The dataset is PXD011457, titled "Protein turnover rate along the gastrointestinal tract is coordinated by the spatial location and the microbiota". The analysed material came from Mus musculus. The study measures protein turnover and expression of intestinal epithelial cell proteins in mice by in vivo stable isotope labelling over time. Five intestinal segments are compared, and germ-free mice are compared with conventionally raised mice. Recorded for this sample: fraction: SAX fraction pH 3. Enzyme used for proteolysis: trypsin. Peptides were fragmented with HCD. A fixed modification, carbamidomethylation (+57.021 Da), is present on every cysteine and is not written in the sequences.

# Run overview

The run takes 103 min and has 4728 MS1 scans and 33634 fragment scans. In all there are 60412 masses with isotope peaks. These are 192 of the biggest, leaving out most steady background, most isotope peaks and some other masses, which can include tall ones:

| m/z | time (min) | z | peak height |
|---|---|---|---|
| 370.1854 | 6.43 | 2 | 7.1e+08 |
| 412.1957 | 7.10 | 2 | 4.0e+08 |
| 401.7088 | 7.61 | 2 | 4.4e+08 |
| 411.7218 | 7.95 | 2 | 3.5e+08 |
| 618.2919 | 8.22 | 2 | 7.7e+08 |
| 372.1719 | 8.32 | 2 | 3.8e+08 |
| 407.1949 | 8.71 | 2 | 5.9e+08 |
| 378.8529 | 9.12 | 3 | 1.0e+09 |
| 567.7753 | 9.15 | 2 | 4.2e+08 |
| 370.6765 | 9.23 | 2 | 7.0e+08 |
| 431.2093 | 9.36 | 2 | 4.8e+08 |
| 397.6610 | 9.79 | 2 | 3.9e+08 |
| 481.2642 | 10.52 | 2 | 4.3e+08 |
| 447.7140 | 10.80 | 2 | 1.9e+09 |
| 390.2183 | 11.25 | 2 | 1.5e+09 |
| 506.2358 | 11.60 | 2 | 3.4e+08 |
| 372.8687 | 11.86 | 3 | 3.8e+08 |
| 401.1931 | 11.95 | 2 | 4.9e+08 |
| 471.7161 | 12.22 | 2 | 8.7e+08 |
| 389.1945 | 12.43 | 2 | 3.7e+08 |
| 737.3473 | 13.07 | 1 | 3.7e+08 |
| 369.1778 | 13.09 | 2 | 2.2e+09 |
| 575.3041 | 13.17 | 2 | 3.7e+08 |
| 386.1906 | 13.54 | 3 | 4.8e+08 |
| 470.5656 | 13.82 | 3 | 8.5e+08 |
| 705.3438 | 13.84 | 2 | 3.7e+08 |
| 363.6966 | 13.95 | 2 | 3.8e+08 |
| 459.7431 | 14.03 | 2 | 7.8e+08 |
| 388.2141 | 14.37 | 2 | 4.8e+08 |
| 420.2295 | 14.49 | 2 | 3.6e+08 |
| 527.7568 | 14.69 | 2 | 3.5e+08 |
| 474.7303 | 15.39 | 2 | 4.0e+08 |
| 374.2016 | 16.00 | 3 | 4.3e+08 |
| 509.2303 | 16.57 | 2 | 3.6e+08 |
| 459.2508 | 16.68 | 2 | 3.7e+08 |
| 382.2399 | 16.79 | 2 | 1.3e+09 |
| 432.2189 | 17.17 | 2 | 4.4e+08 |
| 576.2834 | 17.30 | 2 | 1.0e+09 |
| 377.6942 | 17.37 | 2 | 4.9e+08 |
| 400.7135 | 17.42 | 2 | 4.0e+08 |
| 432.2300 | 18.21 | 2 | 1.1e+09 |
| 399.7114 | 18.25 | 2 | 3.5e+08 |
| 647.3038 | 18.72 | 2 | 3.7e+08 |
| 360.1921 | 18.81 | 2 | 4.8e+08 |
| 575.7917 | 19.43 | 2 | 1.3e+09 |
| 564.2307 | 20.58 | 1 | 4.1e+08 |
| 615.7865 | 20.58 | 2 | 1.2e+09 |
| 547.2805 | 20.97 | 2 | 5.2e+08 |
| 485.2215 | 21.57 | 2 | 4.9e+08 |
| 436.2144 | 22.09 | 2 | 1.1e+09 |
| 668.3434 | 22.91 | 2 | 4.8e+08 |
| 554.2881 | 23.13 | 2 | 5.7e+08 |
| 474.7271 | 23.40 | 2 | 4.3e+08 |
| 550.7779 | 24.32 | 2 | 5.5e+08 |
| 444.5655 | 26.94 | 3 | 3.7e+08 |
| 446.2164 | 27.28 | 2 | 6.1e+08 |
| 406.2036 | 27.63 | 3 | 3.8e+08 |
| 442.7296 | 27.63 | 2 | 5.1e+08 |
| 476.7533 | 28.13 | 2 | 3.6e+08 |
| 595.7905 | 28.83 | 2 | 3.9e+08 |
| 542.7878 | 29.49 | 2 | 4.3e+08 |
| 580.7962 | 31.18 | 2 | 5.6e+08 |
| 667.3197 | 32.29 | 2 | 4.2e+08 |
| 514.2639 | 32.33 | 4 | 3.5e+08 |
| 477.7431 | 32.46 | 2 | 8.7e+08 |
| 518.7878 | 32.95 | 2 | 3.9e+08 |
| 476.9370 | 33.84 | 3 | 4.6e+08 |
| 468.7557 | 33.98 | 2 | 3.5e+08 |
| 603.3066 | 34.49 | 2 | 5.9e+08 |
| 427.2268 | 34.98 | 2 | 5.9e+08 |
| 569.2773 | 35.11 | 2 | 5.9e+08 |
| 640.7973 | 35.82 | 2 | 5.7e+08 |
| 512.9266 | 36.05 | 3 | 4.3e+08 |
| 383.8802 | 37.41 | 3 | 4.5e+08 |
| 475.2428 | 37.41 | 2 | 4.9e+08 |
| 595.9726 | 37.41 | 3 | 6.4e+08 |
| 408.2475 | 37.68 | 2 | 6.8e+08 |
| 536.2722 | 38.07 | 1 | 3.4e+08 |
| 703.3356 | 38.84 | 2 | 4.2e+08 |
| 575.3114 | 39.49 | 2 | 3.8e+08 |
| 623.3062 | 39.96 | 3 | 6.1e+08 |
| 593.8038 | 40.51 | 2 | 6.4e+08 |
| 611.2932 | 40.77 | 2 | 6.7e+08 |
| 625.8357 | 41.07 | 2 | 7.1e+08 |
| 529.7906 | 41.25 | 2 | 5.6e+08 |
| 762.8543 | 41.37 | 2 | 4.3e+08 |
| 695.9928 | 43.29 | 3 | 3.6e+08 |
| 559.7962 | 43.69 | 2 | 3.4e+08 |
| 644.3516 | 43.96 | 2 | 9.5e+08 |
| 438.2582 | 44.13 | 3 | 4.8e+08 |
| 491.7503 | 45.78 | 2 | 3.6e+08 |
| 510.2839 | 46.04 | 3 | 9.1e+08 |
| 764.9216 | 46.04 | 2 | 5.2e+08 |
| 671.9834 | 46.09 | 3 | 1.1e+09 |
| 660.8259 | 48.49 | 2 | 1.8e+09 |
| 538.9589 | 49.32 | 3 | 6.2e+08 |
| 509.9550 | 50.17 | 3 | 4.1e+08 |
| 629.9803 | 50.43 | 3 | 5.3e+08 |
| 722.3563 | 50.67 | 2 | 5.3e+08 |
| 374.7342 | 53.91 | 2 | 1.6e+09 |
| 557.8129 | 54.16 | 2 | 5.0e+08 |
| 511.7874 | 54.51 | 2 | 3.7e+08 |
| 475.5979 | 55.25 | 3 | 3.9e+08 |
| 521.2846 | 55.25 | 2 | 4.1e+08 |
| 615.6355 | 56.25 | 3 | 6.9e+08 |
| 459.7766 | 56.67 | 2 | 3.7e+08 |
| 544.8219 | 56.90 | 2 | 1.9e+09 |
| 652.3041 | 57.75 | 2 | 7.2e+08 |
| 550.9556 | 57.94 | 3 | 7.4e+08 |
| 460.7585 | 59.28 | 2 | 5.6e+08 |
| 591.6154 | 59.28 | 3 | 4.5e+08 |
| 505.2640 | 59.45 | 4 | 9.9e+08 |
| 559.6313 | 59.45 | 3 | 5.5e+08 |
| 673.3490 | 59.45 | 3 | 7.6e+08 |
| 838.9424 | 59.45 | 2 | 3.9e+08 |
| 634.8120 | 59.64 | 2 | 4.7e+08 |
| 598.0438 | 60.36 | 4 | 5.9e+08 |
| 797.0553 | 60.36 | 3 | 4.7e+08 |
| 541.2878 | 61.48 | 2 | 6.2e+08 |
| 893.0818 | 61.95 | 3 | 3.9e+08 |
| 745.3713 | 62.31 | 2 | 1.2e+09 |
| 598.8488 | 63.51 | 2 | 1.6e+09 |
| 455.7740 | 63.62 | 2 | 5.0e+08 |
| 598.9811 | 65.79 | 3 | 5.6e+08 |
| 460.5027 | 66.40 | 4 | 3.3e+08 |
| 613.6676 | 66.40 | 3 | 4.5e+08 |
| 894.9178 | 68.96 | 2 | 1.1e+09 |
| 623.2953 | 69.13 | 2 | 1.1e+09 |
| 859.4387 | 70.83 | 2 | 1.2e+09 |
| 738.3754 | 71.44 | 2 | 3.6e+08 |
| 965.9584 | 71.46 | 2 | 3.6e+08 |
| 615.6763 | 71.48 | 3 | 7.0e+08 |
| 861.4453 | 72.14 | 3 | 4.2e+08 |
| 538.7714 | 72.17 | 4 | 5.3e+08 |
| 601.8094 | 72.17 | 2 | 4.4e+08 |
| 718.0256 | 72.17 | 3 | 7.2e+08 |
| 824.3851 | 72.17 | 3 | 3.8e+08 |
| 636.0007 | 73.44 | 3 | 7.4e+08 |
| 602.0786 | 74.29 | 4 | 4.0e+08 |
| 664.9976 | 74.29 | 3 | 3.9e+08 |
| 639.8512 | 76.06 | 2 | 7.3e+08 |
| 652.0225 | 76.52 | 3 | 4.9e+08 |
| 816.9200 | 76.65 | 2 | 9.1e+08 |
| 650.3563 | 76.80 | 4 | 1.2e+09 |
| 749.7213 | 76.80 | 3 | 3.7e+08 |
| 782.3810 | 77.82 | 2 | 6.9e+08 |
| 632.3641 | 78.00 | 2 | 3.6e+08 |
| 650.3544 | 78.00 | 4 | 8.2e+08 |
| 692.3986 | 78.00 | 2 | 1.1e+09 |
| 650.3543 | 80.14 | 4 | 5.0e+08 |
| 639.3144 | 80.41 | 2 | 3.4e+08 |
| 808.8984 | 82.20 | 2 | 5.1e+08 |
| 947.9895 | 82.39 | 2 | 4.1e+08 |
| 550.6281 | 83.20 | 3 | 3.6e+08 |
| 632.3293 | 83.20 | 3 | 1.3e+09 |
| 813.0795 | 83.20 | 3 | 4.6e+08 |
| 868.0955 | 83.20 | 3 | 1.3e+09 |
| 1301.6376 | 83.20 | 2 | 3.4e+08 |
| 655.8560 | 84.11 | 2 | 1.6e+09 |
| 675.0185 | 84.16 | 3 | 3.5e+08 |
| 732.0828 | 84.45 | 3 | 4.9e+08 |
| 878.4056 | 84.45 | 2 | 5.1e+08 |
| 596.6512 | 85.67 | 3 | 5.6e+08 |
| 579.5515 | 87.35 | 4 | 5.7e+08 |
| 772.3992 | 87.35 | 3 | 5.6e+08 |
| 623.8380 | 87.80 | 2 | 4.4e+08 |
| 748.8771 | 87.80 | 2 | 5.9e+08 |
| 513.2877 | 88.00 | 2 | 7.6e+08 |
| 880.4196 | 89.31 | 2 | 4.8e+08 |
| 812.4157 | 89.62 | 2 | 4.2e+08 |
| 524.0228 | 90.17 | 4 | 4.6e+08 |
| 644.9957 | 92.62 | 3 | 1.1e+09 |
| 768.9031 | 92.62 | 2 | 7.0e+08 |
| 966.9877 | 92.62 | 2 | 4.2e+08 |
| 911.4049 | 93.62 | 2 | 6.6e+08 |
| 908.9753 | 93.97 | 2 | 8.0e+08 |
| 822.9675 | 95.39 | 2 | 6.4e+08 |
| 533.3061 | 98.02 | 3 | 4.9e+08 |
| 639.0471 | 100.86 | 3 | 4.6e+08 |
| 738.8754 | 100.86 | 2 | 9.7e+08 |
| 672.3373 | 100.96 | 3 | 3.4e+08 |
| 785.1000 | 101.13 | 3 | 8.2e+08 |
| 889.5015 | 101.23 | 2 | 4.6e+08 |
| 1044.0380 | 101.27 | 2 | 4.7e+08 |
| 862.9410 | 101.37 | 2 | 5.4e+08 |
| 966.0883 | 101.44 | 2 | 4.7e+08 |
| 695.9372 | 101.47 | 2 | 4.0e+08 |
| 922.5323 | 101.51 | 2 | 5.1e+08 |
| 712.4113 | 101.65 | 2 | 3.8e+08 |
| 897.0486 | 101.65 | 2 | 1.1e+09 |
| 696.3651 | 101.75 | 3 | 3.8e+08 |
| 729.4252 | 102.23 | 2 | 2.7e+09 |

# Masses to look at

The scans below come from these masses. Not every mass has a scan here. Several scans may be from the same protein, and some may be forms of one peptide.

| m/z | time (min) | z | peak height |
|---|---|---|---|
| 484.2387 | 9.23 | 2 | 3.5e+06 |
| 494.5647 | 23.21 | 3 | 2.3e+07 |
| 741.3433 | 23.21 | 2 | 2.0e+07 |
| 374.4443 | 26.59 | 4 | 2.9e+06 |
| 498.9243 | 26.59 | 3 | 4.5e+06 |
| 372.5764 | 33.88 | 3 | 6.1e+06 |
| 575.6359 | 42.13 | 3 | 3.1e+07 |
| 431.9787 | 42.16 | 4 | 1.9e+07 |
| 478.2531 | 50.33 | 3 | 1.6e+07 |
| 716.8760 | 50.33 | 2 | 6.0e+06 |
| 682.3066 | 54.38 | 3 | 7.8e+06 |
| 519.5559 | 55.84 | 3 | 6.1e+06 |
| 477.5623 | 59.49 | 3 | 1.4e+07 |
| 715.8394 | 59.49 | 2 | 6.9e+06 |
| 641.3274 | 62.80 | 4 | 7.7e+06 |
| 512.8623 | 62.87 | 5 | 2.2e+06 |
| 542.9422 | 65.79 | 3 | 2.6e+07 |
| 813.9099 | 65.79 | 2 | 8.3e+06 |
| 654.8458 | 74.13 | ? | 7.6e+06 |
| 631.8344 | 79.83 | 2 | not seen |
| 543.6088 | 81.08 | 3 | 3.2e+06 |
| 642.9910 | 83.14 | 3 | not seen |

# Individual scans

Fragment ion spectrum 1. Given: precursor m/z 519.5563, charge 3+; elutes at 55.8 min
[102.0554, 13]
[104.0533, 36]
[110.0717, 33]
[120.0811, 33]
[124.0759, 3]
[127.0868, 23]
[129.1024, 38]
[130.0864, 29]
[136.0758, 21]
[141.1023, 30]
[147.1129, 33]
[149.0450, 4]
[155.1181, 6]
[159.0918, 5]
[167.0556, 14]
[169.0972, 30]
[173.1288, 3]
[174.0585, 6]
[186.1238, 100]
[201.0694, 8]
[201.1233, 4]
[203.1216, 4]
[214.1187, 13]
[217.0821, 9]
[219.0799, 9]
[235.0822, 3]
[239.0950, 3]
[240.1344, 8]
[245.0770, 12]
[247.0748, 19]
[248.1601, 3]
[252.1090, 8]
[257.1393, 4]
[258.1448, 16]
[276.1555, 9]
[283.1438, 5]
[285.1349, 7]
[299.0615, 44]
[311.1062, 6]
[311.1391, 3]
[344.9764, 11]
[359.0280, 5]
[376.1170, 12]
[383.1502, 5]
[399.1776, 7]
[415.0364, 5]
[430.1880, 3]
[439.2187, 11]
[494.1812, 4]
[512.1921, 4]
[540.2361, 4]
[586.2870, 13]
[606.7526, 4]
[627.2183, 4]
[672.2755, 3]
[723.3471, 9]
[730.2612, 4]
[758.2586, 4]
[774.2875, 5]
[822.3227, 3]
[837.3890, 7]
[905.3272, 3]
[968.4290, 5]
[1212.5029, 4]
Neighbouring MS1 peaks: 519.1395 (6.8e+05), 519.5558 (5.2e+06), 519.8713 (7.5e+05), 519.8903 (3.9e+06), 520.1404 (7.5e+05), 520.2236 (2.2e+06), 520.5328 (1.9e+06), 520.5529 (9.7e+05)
Leading candidate: NVMDEMNHFYEK - high, 99%
Fragment annotation:
147.1129 y1
276.1555 y2
439.2187 y3
586.2870 y4
723.3471 y5
837.3890 y6
968.4290 y7
1212.5029 y9
606.7526 y9++
672.2755 y10++
214.1187 b2
129.1024 y1-H2O
130.0864 y1-NH3
258.1448 y2-H2O
285.1349 y4-NH3++
540.2361 y8-H2O++
186.1238 a2
217.0821 internal DE-CO
219.0799 internal MD-CO
245.0770 internal DE
247.0748 internal MD
252.1090 internal NH
283.1438 internal FY-CO
311.1391 internal FY
376.1170 internal MDE
383.1502 internal MNH
399.1776 internal NHF
512.1921 internal EMNH
102.0554 imm E
104.0533 imm M
110.0717 imm H
120.0811 imm F
136.0758 imm Y

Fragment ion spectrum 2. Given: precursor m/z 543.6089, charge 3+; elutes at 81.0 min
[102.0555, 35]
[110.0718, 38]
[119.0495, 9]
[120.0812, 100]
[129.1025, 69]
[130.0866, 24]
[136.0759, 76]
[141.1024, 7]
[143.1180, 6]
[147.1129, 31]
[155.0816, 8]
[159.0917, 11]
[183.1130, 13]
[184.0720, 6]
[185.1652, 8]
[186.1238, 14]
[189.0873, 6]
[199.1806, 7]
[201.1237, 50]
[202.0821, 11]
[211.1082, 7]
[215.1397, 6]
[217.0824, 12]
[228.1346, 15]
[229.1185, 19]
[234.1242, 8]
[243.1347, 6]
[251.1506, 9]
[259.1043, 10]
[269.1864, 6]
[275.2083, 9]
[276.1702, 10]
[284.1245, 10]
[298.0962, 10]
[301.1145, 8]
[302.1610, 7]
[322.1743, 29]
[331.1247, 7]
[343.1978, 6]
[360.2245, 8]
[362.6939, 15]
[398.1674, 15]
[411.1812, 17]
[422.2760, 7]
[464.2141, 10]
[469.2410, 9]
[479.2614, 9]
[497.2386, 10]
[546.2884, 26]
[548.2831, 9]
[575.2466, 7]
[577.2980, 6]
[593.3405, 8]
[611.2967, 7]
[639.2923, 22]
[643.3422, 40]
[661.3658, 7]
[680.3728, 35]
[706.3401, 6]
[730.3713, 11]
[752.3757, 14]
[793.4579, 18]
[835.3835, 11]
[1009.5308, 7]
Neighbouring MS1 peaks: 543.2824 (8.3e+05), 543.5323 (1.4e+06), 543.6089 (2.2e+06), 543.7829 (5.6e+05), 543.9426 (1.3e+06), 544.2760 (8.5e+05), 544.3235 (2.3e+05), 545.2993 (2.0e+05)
Leading candidate: DLIHCLFSPGENVK - high, 99%
Fragment annotation:
147.1129 y1
360.2245 y3
546.2884 y5
643.3422 y6
322.1743 y6++
730.3713 y7
229.1185 b2
479.2614 b4
639.2923 b5
752.3757 b6
129.1025 y1-H2O
130.0866 y1-NH3
343.1978 y3-NH3
211.1082 b2-H2O
201.1237 a2
611.2967 a5
155.0816 internal PG
251.1506 internal IH
284.1245 internal PGE
298.0962 internal HC
301.1145 internal GEN
398.1674 internal PGEN
411.1812 internal IHC
497.2386 internal PGENV
102.0555 imm E
110.0718 imm H
120.0812 imm F
Probable co-eluting peptide: YGKDLEEVLNSELSGNFKK, charge 4, m/z 543.28; its peaks: y2 275.2083, y3 422.2760, b4 464.2141, b5 577.2980, y5 593.3405, y6 680.3728, b6 706.3401, y7 793.4579, b7 835.3835, y9 1009.5308

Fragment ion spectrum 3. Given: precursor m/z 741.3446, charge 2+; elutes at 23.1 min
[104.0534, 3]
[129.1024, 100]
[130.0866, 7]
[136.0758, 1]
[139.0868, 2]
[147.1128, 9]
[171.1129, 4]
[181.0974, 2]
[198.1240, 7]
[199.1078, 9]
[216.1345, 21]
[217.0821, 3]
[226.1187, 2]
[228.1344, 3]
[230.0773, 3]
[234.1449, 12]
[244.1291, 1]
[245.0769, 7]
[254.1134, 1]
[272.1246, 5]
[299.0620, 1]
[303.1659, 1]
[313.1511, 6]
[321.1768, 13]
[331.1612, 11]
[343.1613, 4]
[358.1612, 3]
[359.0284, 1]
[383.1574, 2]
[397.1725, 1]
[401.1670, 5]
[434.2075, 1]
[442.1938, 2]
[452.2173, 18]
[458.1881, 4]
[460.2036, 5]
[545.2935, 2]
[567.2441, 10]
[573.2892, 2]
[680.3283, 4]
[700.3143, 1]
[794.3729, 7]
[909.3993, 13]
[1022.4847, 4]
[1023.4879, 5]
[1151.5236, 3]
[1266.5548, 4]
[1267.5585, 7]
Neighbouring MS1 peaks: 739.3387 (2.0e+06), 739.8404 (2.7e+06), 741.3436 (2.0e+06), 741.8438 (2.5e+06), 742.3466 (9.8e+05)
Leading candidate: SKDEIDNLDMSSK - high, 99%
Fragment annotation:
147.1128 y1
234.1449 y2
321.1768 y3
452.2173 y4
567.2441 y5
680.3283 y6
794.3729 y7
909.3993 y8
1022.4847 y9
1151.5236 y10
1266.5548 y11
216.1345 b2
331.1612 b3
460.2036 b4
573.2892 b5
129.1024 y1-H2O
130.0866 y1-NH3
434.2075 y4-H2O
198.1240 b2-H2O
199.1078 b2-NH3
313.1511 b3-H2O
442.1938 b4-H2O
303.1659 a3
545.2935 a5
217.0821 internal DE-CO
228.1344 internal NL
230.0773 internal DN
244.1291 internal KD
245.0769 internal DE
343.1613 internal IDN
358.1612 internal DEI
458.1881 internal DNLD
104.0534 imm M
1023.4879 y9 isotope

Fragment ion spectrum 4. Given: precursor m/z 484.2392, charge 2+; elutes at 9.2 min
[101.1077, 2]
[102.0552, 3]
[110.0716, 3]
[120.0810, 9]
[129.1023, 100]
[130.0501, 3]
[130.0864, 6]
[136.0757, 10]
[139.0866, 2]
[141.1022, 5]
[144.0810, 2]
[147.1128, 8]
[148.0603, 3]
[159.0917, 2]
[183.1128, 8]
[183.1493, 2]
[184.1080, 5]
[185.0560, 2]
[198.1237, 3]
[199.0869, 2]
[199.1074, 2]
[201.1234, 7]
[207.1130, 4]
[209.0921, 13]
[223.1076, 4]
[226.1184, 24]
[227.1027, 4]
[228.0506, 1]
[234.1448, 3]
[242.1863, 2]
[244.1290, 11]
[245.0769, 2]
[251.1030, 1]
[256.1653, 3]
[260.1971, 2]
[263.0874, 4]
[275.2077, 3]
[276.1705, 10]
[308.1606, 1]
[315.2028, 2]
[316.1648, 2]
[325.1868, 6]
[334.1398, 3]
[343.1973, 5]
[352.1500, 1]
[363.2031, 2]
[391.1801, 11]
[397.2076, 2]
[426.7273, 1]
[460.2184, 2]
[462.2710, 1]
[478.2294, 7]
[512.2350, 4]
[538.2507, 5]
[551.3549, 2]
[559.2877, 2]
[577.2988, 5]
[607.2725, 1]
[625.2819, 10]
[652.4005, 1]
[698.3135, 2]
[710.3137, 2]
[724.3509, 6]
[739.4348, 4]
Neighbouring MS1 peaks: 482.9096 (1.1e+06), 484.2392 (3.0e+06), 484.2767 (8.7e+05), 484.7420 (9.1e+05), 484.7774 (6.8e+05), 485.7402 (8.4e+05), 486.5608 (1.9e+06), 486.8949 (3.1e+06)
Leading candidate: DKVSFKDE - high, 99%
Fragment annotation:
148.0603 y1
263.0874 y2
391.1801 y3
538.2507 y4
625.2819 y5
724.3509 y6
426.7273 y7++
244.1290 b2
343.1973 b3
577.2988 b5
130.0501 y1-H2O
245.0769 y2-H2O
607.2725 y5-H2O
226.1184 b2-H2O
227.1027 b2-NH3
325.1868 b3-H2O
559.2877 b5-H2O
315.2028 a3
363.2031 internal SFK
462.2710 internal KVSF
478.2294 internal SFKD
101.1077 imm K
102.0552 imm E
120.0810 imm F

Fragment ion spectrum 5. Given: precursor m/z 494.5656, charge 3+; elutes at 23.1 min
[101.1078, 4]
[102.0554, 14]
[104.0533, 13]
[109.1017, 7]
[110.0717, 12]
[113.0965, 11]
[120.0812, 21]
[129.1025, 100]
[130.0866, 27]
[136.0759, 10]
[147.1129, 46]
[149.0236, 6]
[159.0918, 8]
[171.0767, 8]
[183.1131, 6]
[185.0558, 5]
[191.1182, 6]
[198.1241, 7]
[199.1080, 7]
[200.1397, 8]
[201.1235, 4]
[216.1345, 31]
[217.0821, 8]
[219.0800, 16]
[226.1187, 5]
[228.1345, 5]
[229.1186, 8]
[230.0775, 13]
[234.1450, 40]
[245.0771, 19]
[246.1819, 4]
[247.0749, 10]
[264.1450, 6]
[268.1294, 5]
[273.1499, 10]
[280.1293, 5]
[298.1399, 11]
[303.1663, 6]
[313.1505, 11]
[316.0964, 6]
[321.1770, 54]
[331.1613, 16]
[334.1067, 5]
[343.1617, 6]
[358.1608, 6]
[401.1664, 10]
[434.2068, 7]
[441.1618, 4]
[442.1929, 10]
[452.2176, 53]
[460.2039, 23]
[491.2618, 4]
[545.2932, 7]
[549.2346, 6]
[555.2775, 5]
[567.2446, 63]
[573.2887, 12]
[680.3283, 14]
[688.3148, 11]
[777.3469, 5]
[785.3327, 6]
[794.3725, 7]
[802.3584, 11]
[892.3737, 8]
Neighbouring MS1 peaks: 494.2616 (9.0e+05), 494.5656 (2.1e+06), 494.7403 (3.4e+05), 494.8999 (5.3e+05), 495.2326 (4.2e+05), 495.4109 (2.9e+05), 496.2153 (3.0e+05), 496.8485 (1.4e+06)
The same neutral mass as scan 3, at another charge and at about the same time. The peaks in common include that scan's b5, y1, y2, y3, y4, y5, y6 and y7.
Leading candidate: SKDEIDNLDMSSK - high, 99%
Fragment annotation:
147.1129 y1
234.1450 y2
321.1770 y3
452.2176 y4
567.2446 y5
680.3283 y6
794.3725 y7
216.1345 b2
331.1613 b3
460.2039 b4
573.2887 b5
688.3148 b6
802.3584 b7
129.1025 y1-H2O
130.0866 y1-NH3
434.2068 y4-H2O
549.2346 y5-H2O
777.3469 y7-NH3
892.3737 y8-NH3
198.1241 b2-H2O
199.1080 b2-NH3
313.1505 b3-H2O
442.1929 b4-H2O
555.2775 b5-H2O
785.3327 b7-NH3
303.1663 a3
545.2932 a5
200.1397 internal NL-CO
201.1235 internal ID-CO
217.0821 internal DE-CO
219.0800 internal MS
228.1345 internal NL
229.1186 internal ID
230.0775 internal DN
245.0771 internal DE
247.0749 internal DM
316.0964 internal DMS-H2O
334.1067 internal DMS
343.1617 internal IDN
358.1608 internal DEI
101.1078 imm K
102.0554 imm E
104.0533 imm M

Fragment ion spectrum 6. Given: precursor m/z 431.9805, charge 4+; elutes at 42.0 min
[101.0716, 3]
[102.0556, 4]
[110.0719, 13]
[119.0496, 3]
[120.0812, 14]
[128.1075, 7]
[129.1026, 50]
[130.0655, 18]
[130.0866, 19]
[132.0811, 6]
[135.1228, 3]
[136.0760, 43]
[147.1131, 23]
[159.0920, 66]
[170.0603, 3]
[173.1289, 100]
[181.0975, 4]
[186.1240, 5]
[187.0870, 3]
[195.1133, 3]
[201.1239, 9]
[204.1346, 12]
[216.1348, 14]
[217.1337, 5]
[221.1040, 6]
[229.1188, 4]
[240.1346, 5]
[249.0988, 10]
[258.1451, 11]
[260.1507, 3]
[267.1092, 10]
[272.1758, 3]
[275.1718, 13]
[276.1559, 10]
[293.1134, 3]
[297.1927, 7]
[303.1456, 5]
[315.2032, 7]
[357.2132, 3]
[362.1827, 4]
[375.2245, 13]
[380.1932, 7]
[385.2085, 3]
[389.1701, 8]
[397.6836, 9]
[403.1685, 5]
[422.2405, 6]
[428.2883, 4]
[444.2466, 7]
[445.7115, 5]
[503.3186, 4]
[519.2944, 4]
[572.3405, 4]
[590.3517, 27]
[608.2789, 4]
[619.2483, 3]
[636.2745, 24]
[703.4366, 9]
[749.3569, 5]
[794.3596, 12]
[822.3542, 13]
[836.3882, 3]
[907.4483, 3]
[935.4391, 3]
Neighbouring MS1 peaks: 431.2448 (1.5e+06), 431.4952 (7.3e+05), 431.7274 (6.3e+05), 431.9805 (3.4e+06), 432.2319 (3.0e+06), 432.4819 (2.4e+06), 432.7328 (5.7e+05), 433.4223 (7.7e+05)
Leading candidate: SLYRDSNWISKVEK - high, 99%
Fragment annotation:
147.1131 y1
276.1559 y2
375.2245 y3
503.3186 y4
590.3517 y5
703.4366 y6
201.1239 b2
836.3882 b7
129.1026 y1-H2O
130.0866 y1-NH3
258.1451 y2-H2O
357.2132 y3-H2O
572.3405 y5-H2O
173.1289 a2
216.1348 internal SK
229.1188 internal VE
297.1927 internal SKV-H2O
315.2032 internal SKV
428.2883 internal ISKV
444.2466 internal SKVE
102.0556 imm E
136.0760 imm Y
159.0920 imm W
Probable co-eluting peptide: EHLLKYEYQPFAGK, charge 4, m/z 431.48; its peaks: y2 204.1346, b2 267.1092, y3 275.1718, b3 380.1932, y4 422.2405, y5 519.2944

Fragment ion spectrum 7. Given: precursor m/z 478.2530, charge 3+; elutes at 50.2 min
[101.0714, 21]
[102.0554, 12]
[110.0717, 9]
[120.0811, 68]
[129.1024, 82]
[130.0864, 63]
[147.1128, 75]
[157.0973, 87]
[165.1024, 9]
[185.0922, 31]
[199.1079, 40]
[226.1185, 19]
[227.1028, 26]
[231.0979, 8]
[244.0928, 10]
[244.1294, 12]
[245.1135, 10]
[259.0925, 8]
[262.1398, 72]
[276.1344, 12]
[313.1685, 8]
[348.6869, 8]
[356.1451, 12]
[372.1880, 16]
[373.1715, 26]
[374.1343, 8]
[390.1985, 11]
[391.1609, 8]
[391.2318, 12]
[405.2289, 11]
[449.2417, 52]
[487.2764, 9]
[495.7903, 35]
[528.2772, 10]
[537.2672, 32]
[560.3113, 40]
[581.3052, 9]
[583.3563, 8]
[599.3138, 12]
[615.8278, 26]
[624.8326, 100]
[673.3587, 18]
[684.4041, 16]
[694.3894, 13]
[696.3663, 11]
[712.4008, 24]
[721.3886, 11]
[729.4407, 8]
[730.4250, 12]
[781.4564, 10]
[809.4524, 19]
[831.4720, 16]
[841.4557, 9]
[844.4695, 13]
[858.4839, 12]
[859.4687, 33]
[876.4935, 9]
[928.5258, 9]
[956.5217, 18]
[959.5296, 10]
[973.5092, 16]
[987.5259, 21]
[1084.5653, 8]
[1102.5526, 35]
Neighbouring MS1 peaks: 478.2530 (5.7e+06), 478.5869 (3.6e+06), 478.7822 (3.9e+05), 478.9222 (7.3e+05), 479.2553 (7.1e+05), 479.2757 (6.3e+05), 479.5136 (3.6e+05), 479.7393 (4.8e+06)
Leading candidate: SPEELRAIFQDK - high, 99%
Fragment annotation:
147.1128 y1
262.1398 y2
390.1985 y3
537.2672 y4
721.3886 y6
495.7903 y8++
560.3113 y9++
624.8326 y10++
673.3587 y11++
449.2417 y11+++
185.0922 b2
129.1024 y1-H2O
130.0864 y1-NH3
244.1294 y2-H2O
245.1135 y2-NH3
372.1880 y3-H2O
373.1715 y3-NH3
487.2764 y8-NH3++
615.8278 y10-H2O++
157.0973 a2
199.1079 internal PE-CO
227.1028 internal PE
231.0979 internal EE-CO
244.0928 internal QD
259.0925 internal EE
276.1344 internal FQ
356.1451 internal PEE
391.1609 internal FQD
528.2772 internal EELR
696.3663 internal PEELRA
101.0714 imm Q
102.0554 imm E
120.0811 imm F

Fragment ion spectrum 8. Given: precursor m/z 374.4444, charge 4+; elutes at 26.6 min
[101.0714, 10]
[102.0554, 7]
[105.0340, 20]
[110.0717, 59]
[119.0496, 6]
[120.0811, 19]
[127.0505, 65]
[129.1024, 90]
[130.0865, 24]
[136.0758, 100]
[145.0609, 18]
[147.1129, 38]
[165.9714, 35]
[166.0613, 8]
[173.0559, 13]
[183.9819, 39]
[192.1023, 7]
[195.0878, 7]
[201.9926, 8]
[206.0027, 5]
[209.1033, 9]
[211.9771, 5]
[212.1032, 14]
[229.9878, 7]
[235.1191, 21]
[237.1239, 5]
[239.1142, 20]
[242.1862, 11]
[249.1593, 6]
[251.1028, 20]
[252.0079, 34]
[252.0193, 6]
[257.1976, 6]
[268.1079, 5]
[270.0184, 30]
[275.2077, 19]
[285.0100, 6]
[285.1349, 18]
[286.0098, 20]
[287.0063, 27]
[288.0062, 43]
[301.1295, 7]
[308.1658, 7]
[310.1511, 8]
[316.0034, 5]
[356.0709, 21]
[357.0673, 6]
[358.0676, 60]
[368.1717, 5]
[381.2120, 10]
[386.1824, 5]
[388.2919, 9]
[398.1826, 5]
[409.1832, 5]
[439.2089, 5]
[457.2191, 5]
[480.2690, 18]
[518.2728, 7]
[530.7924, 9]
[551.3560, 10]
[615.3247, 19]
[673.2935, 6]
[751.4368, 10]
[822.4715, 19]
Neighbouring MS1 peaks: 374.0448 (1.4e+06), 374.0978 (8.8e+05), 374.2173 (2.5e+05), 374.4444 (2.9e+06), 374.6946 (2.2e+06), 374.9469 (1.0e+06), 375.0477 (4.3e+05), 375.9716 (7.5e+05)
Leading candidate: VGDYTHAAEYLKK - high, 99%
Fragment annotation:
147.1129 y1
275.2077 y2
388.2919 y3
551.3560 y4
751.4368 y6
822.4715 y7
480.2690 y8++
530.7924 y9++
673.2935 b6
130.0865 y1-NH3
257.1976 y2-H2O
129.1024 a2
310.1511 internal THA
409.1832 internal HAAE
102.0554 imm E
110.0717 imm H
136.0758 imm Y

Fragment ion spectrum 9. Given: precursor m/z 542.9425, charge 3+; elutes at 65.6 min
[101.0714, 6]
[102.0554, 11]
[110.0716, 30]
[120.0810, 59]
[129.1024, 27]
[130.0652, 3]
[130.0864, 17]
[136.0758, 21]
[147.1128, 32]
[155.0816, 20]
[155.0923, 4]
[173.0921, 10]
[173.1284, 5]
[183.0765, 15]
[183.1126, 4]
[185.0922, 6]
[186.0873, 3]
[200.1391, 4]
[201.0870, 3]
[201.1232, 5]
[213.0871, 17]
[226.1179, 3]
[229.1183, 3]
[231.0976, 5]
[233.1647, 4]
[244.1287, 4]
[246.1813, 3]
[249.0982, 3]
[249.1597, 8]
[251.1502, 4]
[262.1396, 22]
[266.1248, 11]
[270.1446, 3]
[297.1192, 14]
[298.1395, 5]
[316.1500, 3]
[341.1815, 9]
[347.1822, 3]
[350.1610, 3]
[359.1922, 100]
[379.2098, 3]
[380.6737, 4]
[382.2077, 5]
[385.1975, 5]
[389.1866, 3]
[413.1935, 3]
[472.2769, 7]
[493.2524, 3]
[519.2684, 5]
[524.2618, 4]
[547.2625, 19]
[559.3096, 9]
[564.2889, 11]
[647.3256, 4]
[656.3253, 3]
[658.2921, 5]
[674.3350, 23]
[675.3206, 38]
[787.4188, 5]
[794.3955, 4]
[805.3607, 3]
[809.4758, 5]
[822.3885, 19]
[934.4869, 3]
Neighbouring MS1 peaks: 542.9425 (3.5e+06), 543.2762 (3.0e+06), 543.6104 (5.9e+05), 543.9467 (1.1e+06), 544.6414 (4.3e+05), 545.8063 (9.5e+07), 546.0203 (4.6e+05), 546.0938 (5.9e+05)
Leading candidate: EANIHQFIDSLPDK - high, 99%
Fragment annotation:
147.1128 y1
262.1396 y2
359.1922 y3
472.2769 y4
559.3096 y5
674.3350 y6
787.4188 y7
934.4869 y8
201.0870 b2
129.1024 y1-H2O
130.0864 y1-NH3
244.1287 y2-H2O
341.1815 y3-H2O
656.3253 y6-H2O
183.0765 b2-H2O
297.1192 b3-H2O
547.2625 b5-H2O
675.3206 b6-H2O
822.3885 b7-H2O
102.0554 a1
173.0921 a2
173.1284 internal SL-CO
183.1126 internal SL-H2O
185.0922 internal PD-CO
186.0873 internal AN
201.1232 internal SL
213.0871 internal PD
229.1183 internal ID
251.1502 internal IH
266.1248 internal HQ
298.1395 internal IDS-H2O
316.1500 internal IDS
379.2098 internal IHQ
413.1935 internal HQF
493.2524 internal NIHQ
101.0714 imm Q
110.0716 imm H
120.0810 imm F

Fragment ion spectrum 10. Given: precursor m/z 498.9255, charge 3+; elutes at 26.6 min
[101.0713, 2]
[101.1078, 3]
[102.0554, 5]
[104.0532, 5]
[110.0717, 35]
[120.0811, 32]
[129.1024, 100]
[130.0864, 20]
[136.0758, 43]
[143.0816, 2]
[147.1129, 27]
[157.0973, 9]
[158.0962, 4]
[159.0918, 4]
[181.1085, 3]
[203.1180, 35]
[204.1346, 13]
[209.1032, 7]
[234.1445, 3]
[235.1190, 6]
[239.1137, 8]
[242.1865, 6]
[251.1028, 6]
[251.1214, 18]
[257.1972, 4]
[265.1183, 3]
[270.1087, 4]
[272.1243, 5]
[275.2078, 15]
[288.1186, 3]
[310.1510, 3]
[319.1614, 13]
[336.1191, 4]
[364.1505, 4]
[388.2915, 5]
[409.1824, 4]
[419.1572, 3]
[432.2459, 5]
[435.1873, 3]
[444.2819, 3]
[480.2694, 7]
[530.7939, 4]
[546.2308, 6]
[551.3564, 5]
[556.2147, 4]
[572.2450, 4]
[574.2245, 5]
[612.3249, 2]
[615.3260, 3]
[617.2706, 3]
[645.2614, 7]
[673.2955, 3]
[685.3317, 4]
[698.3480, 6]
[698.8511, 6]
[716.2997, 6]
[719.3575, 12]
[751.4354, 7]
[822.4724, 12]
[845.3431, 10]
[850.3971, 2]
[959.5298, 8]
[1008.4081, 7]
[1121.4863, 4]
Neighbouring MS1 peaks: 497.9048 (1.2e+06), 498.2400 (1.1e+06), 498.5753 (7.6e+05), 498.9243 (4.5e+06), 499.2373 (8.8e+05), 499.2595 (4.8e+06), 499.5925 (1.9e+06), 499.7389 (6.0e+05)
Same neutral mass as scan 8, in a different charge state and at about the same time. The peaks in common include that scan's y1, y2, y3, y4, y6, y7, y8++ and y9++.
Leading candidate: VGDYTHAAEYLKK - high, 99%
Fragment annotation:
147.1129 y1
275.2078 y2
388.2915 y3
551.3564 y4
751.4354 y6
822.4724 y7
959.5298 y8
480.2694 y8++
530.7939 y9++
612.3249 y10++
698.3480 y12++
157.0973 b2
272.1243 b3
435.1873 b4
673.2955 b6
130.0864 y1-NH3
257.1972 y2-H2O
129.1024 a2
143.0816 internal AA
181.1085 internal HA-CO
209.1032 internal HA
239.1137 internal TH
242.1865 internal LK
265.1183 internal YT
310.1510 internal THA
336.1191 internal GDY
364.1505 internal AEY
409.1824 internal HAAE
101.1078 imm K
102.0554 imm E
110.0717 imm H
136.0758 imm Y
698.8511 y12++ isotope

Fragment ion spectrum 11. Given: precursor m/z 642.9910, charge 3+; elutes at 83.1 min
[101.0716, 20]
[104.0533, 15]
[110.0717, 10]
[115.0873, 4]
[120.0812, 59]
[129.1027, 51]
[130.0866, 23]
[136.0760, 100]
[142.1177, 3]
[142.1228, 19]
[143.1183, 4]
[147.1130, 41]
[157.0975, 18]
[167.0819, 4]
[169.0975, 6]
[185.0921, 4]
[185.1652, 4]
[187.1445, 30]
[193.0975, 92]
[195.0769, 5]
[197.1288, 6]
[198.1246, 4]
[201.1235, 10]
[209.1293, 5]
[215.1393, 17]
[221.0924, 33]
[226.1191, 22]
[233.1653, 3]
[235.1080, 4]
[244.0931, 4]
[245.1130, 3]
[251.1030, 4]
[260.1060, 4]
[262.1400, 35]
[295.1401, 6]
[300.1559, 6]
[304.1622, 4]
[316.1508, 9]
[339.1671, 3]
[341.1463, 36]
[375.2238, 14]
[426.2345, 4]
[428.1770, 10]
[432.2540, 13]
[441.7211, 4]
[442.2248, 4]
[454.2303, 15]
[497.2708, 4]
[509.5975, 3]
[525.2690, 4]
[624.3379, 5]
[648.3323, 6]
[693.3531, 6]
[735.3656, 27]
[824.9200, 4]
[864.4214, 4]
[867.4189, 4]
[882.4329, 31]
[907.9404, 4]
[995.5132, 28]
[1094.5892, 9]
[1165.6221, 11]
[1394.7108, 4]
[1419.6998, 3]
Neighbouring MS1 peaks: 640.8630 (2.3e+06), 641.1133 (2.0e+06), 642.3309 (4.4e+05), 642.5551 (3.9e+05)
Leading candidate: GYSPQDIAVLFSTDREK with an M+1 precursor - high, 98%
Fragment annotation:
147.1130 y1
432.2540 y3
648.3323 y5
735.3656 y6
882.4329 y7
441.7211 y7++
995.5132 y8
1094.5892 y9
1165.6221 y10
221.0924 b2
129.1027 y1-H2O
130.0866 y1-NH3
864.4214 y7-H2O
193.0975 a2
157.0975 internal SP-CO
167.0819 internal SP-H2O
185.0921 internal SP
198.1246 internal PQ-CO
226.1191 internal PQ
235.1080 internal FS
244.0931 internal QD
251.1030 internal YS
300.1559 internal DIA
341.1463 internal PQD
428.1770 internal SPQD
454.2303 internal PQDI
525.2690 internal PQDIA
624.3379 internal PQDIAV
101.0716 imm Q
120.0812 imm F
136.0760 imm Y
442.2248 y7++ isotope

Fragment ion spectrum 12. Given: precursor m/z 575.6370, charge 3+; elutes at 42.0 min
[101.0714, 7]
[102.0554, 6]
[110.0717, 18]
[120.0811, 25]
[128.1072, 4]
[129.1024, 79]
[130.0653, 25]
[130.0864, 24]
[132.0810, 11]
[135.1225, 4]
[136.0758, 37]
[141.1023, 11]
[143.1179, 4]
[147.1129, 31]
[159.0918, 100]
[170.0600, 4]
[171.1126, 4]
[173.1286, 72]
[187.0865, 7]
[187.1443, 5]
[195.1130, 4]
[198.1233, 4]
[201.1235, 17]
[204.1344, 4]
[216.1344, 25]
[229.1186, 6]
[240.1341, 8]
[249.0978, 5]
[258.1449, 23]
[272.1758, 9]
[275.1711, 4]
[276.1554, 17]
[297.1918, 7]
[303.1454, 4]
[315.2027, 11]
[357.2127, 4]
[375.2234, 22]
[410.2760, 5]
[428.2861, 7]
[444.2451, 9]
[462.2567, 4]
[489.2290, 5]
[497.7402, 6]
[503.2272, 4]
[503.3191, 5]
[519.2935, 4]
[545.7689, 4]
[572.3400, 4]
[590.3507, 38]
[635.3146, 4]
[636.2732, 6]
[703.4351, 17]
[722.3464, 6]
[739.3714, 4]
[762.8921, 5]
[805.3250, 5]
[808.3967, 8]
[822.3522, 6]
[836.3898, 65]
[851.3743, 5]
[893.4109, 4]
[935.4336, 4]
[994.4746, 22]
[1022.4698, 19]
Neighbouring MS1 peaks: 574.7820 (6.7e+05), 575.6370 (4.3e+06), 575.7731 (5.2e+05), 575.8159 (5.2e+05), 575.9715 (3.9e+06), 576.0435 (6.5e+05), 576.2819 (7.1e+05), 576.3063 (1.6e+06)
Same neutral mass as scan 6, at another charge and at about the same time. Recurring here: scan 6's b2, b7, y1, y2, y3, y4, y5 and y6.
Leading candidate: SLYRDSNWISKVEK - high, 99%
Fragment annotation:
147.1129 y1
276.1554 y2
375.2234 y3
503.3191 y4
590.3507 y5
703.4351 y6
762.8921 y12++
201.1235 b2
635.3146 b5
722.3464 b6
836.3898 b7
1022.4698 b8
129.1024 y1-H2O
130.0864 y1-NH3
258.1449 y2-H2O
357.2127 y3-H2O
572.3400 y5-H2O
503.2272 b8-NH3++
173.1286 a2
808.3967 a7
994.4746 a8
198.1233 internal SK-H2O
216.1344 internal SK
229.1186 internal VE
297.1918 internal SKV-H2O
315.2027 internal SKV
428.2861 internal ISKV
444.2451 internal SKVE
102.0554 imm E
136.0758 imm Y
159.0918 imm W

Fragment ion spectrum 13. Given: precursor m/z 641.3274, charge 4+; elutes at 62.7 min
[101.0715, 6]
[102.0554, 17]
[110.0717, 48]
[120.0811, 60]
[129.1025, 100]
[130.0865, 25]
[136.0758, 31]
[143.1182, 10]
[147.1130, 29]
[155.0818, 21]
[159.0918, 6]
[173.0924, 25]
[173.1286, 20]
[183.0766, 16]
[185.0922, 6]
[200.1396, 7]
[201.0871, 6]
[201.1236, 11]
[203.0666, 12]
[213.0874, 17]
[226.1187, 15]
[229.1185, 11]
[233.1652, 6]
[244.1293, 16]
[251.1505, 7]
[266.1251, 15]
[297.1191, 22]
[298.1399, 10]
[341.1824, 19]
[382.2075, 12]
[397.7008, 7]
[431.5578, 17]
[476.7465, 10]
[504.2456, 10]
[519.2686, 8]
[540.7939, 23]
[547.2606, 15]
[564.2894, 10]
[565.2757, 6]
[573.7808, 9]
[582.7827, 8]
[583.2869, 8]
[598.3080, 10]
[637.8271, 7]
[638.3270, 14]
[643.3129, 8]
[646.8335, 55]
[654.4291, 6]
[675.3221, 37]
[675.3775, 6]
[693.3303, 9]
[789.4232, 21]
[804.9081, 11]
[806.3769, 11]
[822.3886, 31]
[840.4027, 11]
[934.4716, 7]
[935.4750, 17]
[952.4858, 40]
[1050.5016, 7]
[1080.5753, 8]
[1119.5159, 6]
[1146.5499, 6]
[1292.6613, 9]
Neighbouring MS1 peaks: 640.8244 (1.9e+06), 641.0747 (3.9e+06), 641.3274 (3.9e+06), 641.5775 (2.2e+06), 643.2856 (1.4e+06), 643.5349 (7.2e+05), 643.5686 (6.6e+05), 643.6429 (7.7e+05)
Leading candidate: EANIHQFIDSLPDKYNTRVGDK with an M+2 precursor - high, 99%
Fragment annotation:
147.1130 y1
675.3775 y6
789.4232 y7
952.4858 y8
476.7465 y8++
1080.5753 y9
540.7939 y9++
598.3080 y10++
1292.6613 y11
646.8335 y11++
431.5578 y11+++
201.0871 b2
565.2757 b5
693.3303 b6
840.4027 b7
804.9081 b14++
129.1025 y1-H2O
130.0865 y1-NH3
244.1293 y2-H2O
637.8271 y11-H2O++
638.3270 y11-NH3++
183.0766 b2-H2O
297.1191 b3-H2O
547.2606 b5-H2O
675.3221 b6-H2O
822.3886 b7-H2O
935.4750 b8-H2O
1050.5016 b9-H2O
102.0554 a1
173.0924 a2
173.1286 internal SL-CO
185.0922 internal PD-CO
201.1236 internal SL
203.0666 internal DS
213.0874 internal PD
229.1185 internal ID
251.1505 internal IH
266.1251 internal HQ
341.1824 internal PDK
504.2456 internal QFID
101.0715 imm Q
110.0717 imm H
120.0811 imm F
136.0758 imm Y

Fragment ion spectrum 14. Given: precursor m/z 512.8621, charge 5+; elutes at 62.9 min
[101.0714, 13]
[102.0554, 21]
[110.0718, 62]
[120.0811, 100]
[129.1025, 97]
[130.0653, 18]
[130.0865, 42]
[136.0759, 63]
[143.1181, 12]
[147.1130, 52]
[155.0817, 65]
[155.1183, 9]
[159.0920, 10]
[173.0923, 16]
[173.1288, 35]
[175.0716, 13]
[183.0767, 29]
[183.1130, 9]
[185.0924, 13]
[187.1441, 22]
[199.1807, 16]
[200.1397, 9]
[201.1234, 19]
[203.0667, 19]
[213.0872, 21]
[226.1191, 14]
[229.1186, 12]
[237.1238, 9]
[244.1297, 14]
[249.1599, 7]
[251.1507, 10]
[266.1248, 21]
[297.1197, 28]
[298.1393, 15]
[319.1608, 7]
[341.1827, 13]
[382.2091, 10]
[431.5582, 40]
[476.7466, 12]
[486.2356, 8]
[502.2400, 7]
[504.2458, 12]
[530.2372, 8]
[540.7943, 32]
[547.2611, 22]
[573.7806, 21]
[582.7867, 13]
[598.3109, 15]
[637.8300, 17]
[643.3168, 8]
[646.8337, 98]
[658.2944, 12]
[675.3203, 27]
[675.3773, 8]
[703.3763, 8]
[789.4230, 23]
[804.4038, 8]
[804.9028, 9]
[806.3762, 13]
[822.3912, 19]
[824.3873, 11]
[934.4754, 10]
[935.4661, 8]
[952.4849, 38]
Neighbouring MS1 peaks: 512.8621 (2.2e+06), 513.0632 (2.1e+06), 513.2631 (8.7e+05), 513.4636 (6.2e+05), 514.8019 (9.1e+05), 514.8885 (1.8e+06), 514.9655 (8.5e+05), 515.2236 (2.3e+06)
Leading candidate: EANIHQFIDSLPDKYNTRVGDK - high, 99%
Fragment annotation:
147.1130 y1
319.1608 y3
675.3773 y6
789.4230 y7
952.4849 y8
476.7466 y8++
540.7943 y9++
598.3109 y10++
646.8337 y11++
431.5582 y11+++
703.3763 y12++
804.4038 y14++
934.4754 y16++
804.9028 b14++
129.1025 y1-H2O
130.0865 y1-NH3
244.1297 y2-H2O
637.8300 y11-H2O++
183.0767 b2-H2O
297.1197 b3-H2O
547.2611 b5-H2O
675.3203 b6-H2O
822.3912 b7-H2O
935.4661 b8-H2O
102.0554 a1
173.0923 a2
173.1288 internal SL-CO
175.0716 internal DS-CO
183.1130 internal SL-H2O
185.0924 internal PD-CO
201.1234 internal SL
203.0667 internal DS
213.0872 internal PD
229.1186 internal ID
251.1507 internal IH
266.1248 internal HQ
341.1827 internal PDK
504.2458 internal QFID
101.0714 imm Q
110.0718 imm H
120.0811 imm F
136.0759 imm Y

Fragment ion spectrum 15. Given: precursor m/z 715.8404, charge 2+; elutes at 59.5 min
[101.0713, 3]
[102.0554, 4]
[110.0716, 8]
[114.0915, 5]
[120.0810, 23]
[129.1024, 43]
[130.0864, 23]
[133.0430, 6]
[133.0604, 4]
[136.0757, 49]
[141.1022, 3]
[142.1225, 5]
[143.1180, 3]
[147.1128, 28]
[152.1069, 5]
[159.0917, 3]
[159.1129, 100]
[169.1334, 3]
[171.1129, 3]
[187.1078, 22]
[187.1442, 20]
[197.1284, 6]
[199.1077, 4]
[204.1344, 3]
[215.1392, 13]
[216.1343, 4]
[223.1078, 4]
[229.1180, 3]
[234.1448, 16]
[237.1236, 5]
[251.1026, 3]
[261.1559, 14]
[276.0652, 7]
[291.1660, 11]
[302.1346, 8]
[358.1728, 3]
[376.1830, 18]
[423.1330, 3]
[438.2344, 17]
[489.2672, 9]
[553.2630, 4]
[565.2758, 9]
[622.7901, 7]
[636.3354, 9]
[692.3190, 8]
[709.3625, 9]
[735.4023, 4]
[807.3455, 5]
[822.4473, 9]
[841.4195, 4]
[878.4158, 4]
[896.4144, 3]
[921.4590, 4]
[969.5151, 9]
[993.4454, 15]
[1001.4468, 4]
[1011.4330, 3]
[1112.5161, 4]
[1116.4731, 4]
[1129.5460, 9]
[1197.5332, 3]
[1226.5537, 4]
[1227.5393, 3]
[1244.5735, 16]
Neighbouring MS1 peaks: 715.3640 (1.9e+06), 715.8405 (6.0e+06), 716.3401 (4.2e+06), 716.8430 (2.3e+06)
Leading candidate: SVDCFLRDFGSK - high, 99%
Fragment annotation:
147.1128 y1
234.1448 y2
291.1660 y3
438.2344 y4
553.2630 y5
709.3625 y6
822.4473 y7
969.5151 y8
1129.5460 y9
565.2758 y9++
1244.5735 y10
622.7901 y10++
187.1078 b2
302.1346 b3
878.4158 b7
993.4454 b8
1197.5332 b10
129.1024 y1-H2O
130.0864 y1-NH3
216.1343 y2-H2O
1112.5161 y9-NH3
1226.5537 y10-H2O
1227.5393 y10-NH3
159.1129 a2
276.0652 internal DC
423.1330 internal DCF
120.0810 imm F
133.0430 imm C(cam)

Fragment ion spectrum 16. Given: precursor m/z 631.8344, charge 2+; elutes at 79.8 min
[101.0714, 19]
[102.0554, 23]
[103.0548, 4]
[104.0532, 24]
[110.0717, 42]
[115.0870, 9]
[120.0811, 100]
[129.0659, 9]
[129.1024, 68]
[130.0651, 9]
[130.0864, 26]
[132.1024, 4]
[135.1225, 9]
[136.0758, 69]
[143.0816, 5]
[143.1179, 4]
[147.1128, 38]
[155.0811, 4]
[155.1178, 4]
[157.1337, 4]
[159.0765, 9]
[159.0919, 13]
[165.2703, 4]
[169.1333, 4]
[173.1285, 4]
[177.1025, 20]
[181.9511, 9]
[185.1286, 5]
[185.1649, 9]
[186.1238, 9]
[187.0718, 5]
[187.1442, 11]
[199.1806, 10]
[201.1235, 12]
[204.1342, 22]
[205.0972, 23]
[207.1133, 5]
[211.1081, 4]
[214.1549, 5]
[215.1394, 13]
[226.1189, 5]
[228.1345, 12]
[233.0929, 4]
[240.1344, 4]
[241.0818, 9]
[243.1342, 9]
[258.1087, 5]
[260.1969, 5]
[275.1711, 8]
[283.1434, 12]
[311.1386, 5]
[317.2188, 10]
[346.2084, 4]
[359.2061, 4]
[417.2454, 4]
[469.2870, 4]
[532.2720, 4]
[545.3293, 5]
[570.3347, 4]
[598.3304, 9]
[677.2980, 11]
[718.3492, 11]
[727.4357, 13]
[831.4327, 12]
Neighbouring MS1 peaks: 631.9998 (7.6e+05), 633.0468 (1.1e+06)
Leading candidate: GFVQIWDAAAGK - fairly high, 90%
Fragment annotation:
147.1128 y1
204.1342 y2
275.1711 y3
346.2084 y4
417.2454 y5
532.2720 y6
718.3492 y7
831.4327 y8
205.0972 b2
129.1024 y1-H2O
130.0864 y1-NH3
186.1238 y2-H2O
177.1025 a2
258.1087 internal DAA
101.0714 imm Q
120.0811 imm F
159.0919 imm W

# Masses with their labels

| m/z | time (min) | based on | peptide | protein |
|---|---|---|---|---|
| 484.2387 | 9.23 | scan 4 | DKVSFKDE | Stxbp3 |
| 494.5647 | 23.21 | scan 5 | SKDEIDNLDMSSK | Abcb1a |
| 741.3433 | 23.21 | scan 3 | SKDEIDNLDMSSK | Abcb1a |
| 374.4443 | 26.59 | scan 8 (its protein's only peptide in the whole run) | VGDYTHAAEYLKK | Rnmt (rests on one peptide) |
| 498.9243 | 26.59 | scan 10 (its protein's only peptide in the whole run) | VGDYTHAAEYLKK | Rnmt (rests on one peptide) |
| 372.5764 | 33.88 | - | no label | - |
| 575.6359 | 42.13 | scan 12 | SLYRDSNWISKVEK | Tfrc |
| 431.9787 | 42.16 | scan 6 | SLYRDSNWISKVEK | Tfrc |
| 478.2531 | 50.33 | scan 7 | SPEELRAIFQDK | Tst |
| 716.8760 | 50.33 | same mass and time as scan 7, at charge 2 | SPEELRAIFQDK | Tst |
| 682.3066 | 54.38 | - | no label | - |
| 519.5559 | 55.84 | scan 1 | NVMDEMNHFYEK | Rnasel |
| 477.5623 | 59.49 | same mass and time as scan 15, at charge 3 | SVDCFLRDFGSK | Stxbp3 |
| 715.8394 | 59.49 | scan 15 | SVDCFLRDFGSK | Stxbp3 |
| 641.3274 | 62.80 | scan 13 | EANIHQFIDSLPDKYNTRVGDK with an M+2 precursor | Abcb1a (or a close relative) |
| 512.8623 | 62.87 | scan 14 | EANIHQFIDSLPDKYNTRVGDK | Abcb1a (or a close relative) |
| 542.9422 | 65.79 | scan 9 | EANIHQFIDSLPDK | Abcb1a (or a close relative) |
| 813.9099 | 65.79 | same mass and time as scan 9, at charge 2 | EANIHQFIDSLPDK | Abcb1a (or a close relative) |
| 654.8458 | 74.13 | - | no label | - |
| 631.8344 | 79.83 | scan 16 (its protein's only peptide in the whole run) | GFVQIWDAAAGK | Fzr1 (rests on one peptide) |
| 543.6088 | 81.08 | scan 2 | DLIHCLFSPGENVK | Rnasel |
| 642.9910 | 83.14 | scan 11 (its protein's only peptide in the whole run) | GYSPQDIAVLFSTDREK with an M+1 precursor | Slfn9 (rests on one peptide) |

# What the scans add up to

- Scans 1 and 2: 2 peptides of 2-5A-dependent ribonuclease (Rnasel, Q05921). These scans cover residues 559-572 and 637-648 of its 735 residues.
- Scans 3, 5, 9, 13 and 14: 3 peptides of ATP-dependent translocase ABCB1 (Abcb1a, P21447). These scans cover residues 640-652 and 1147-1168 of its 1276 residues. 2 of the peptides could also come from a close relative.
- Scans 4 and 15: 2 peptides of Syntaxin-binding protein 3 (Stxbp3, Q60770). These scans cover residues 87-98 and 585-592 of its 592 residues.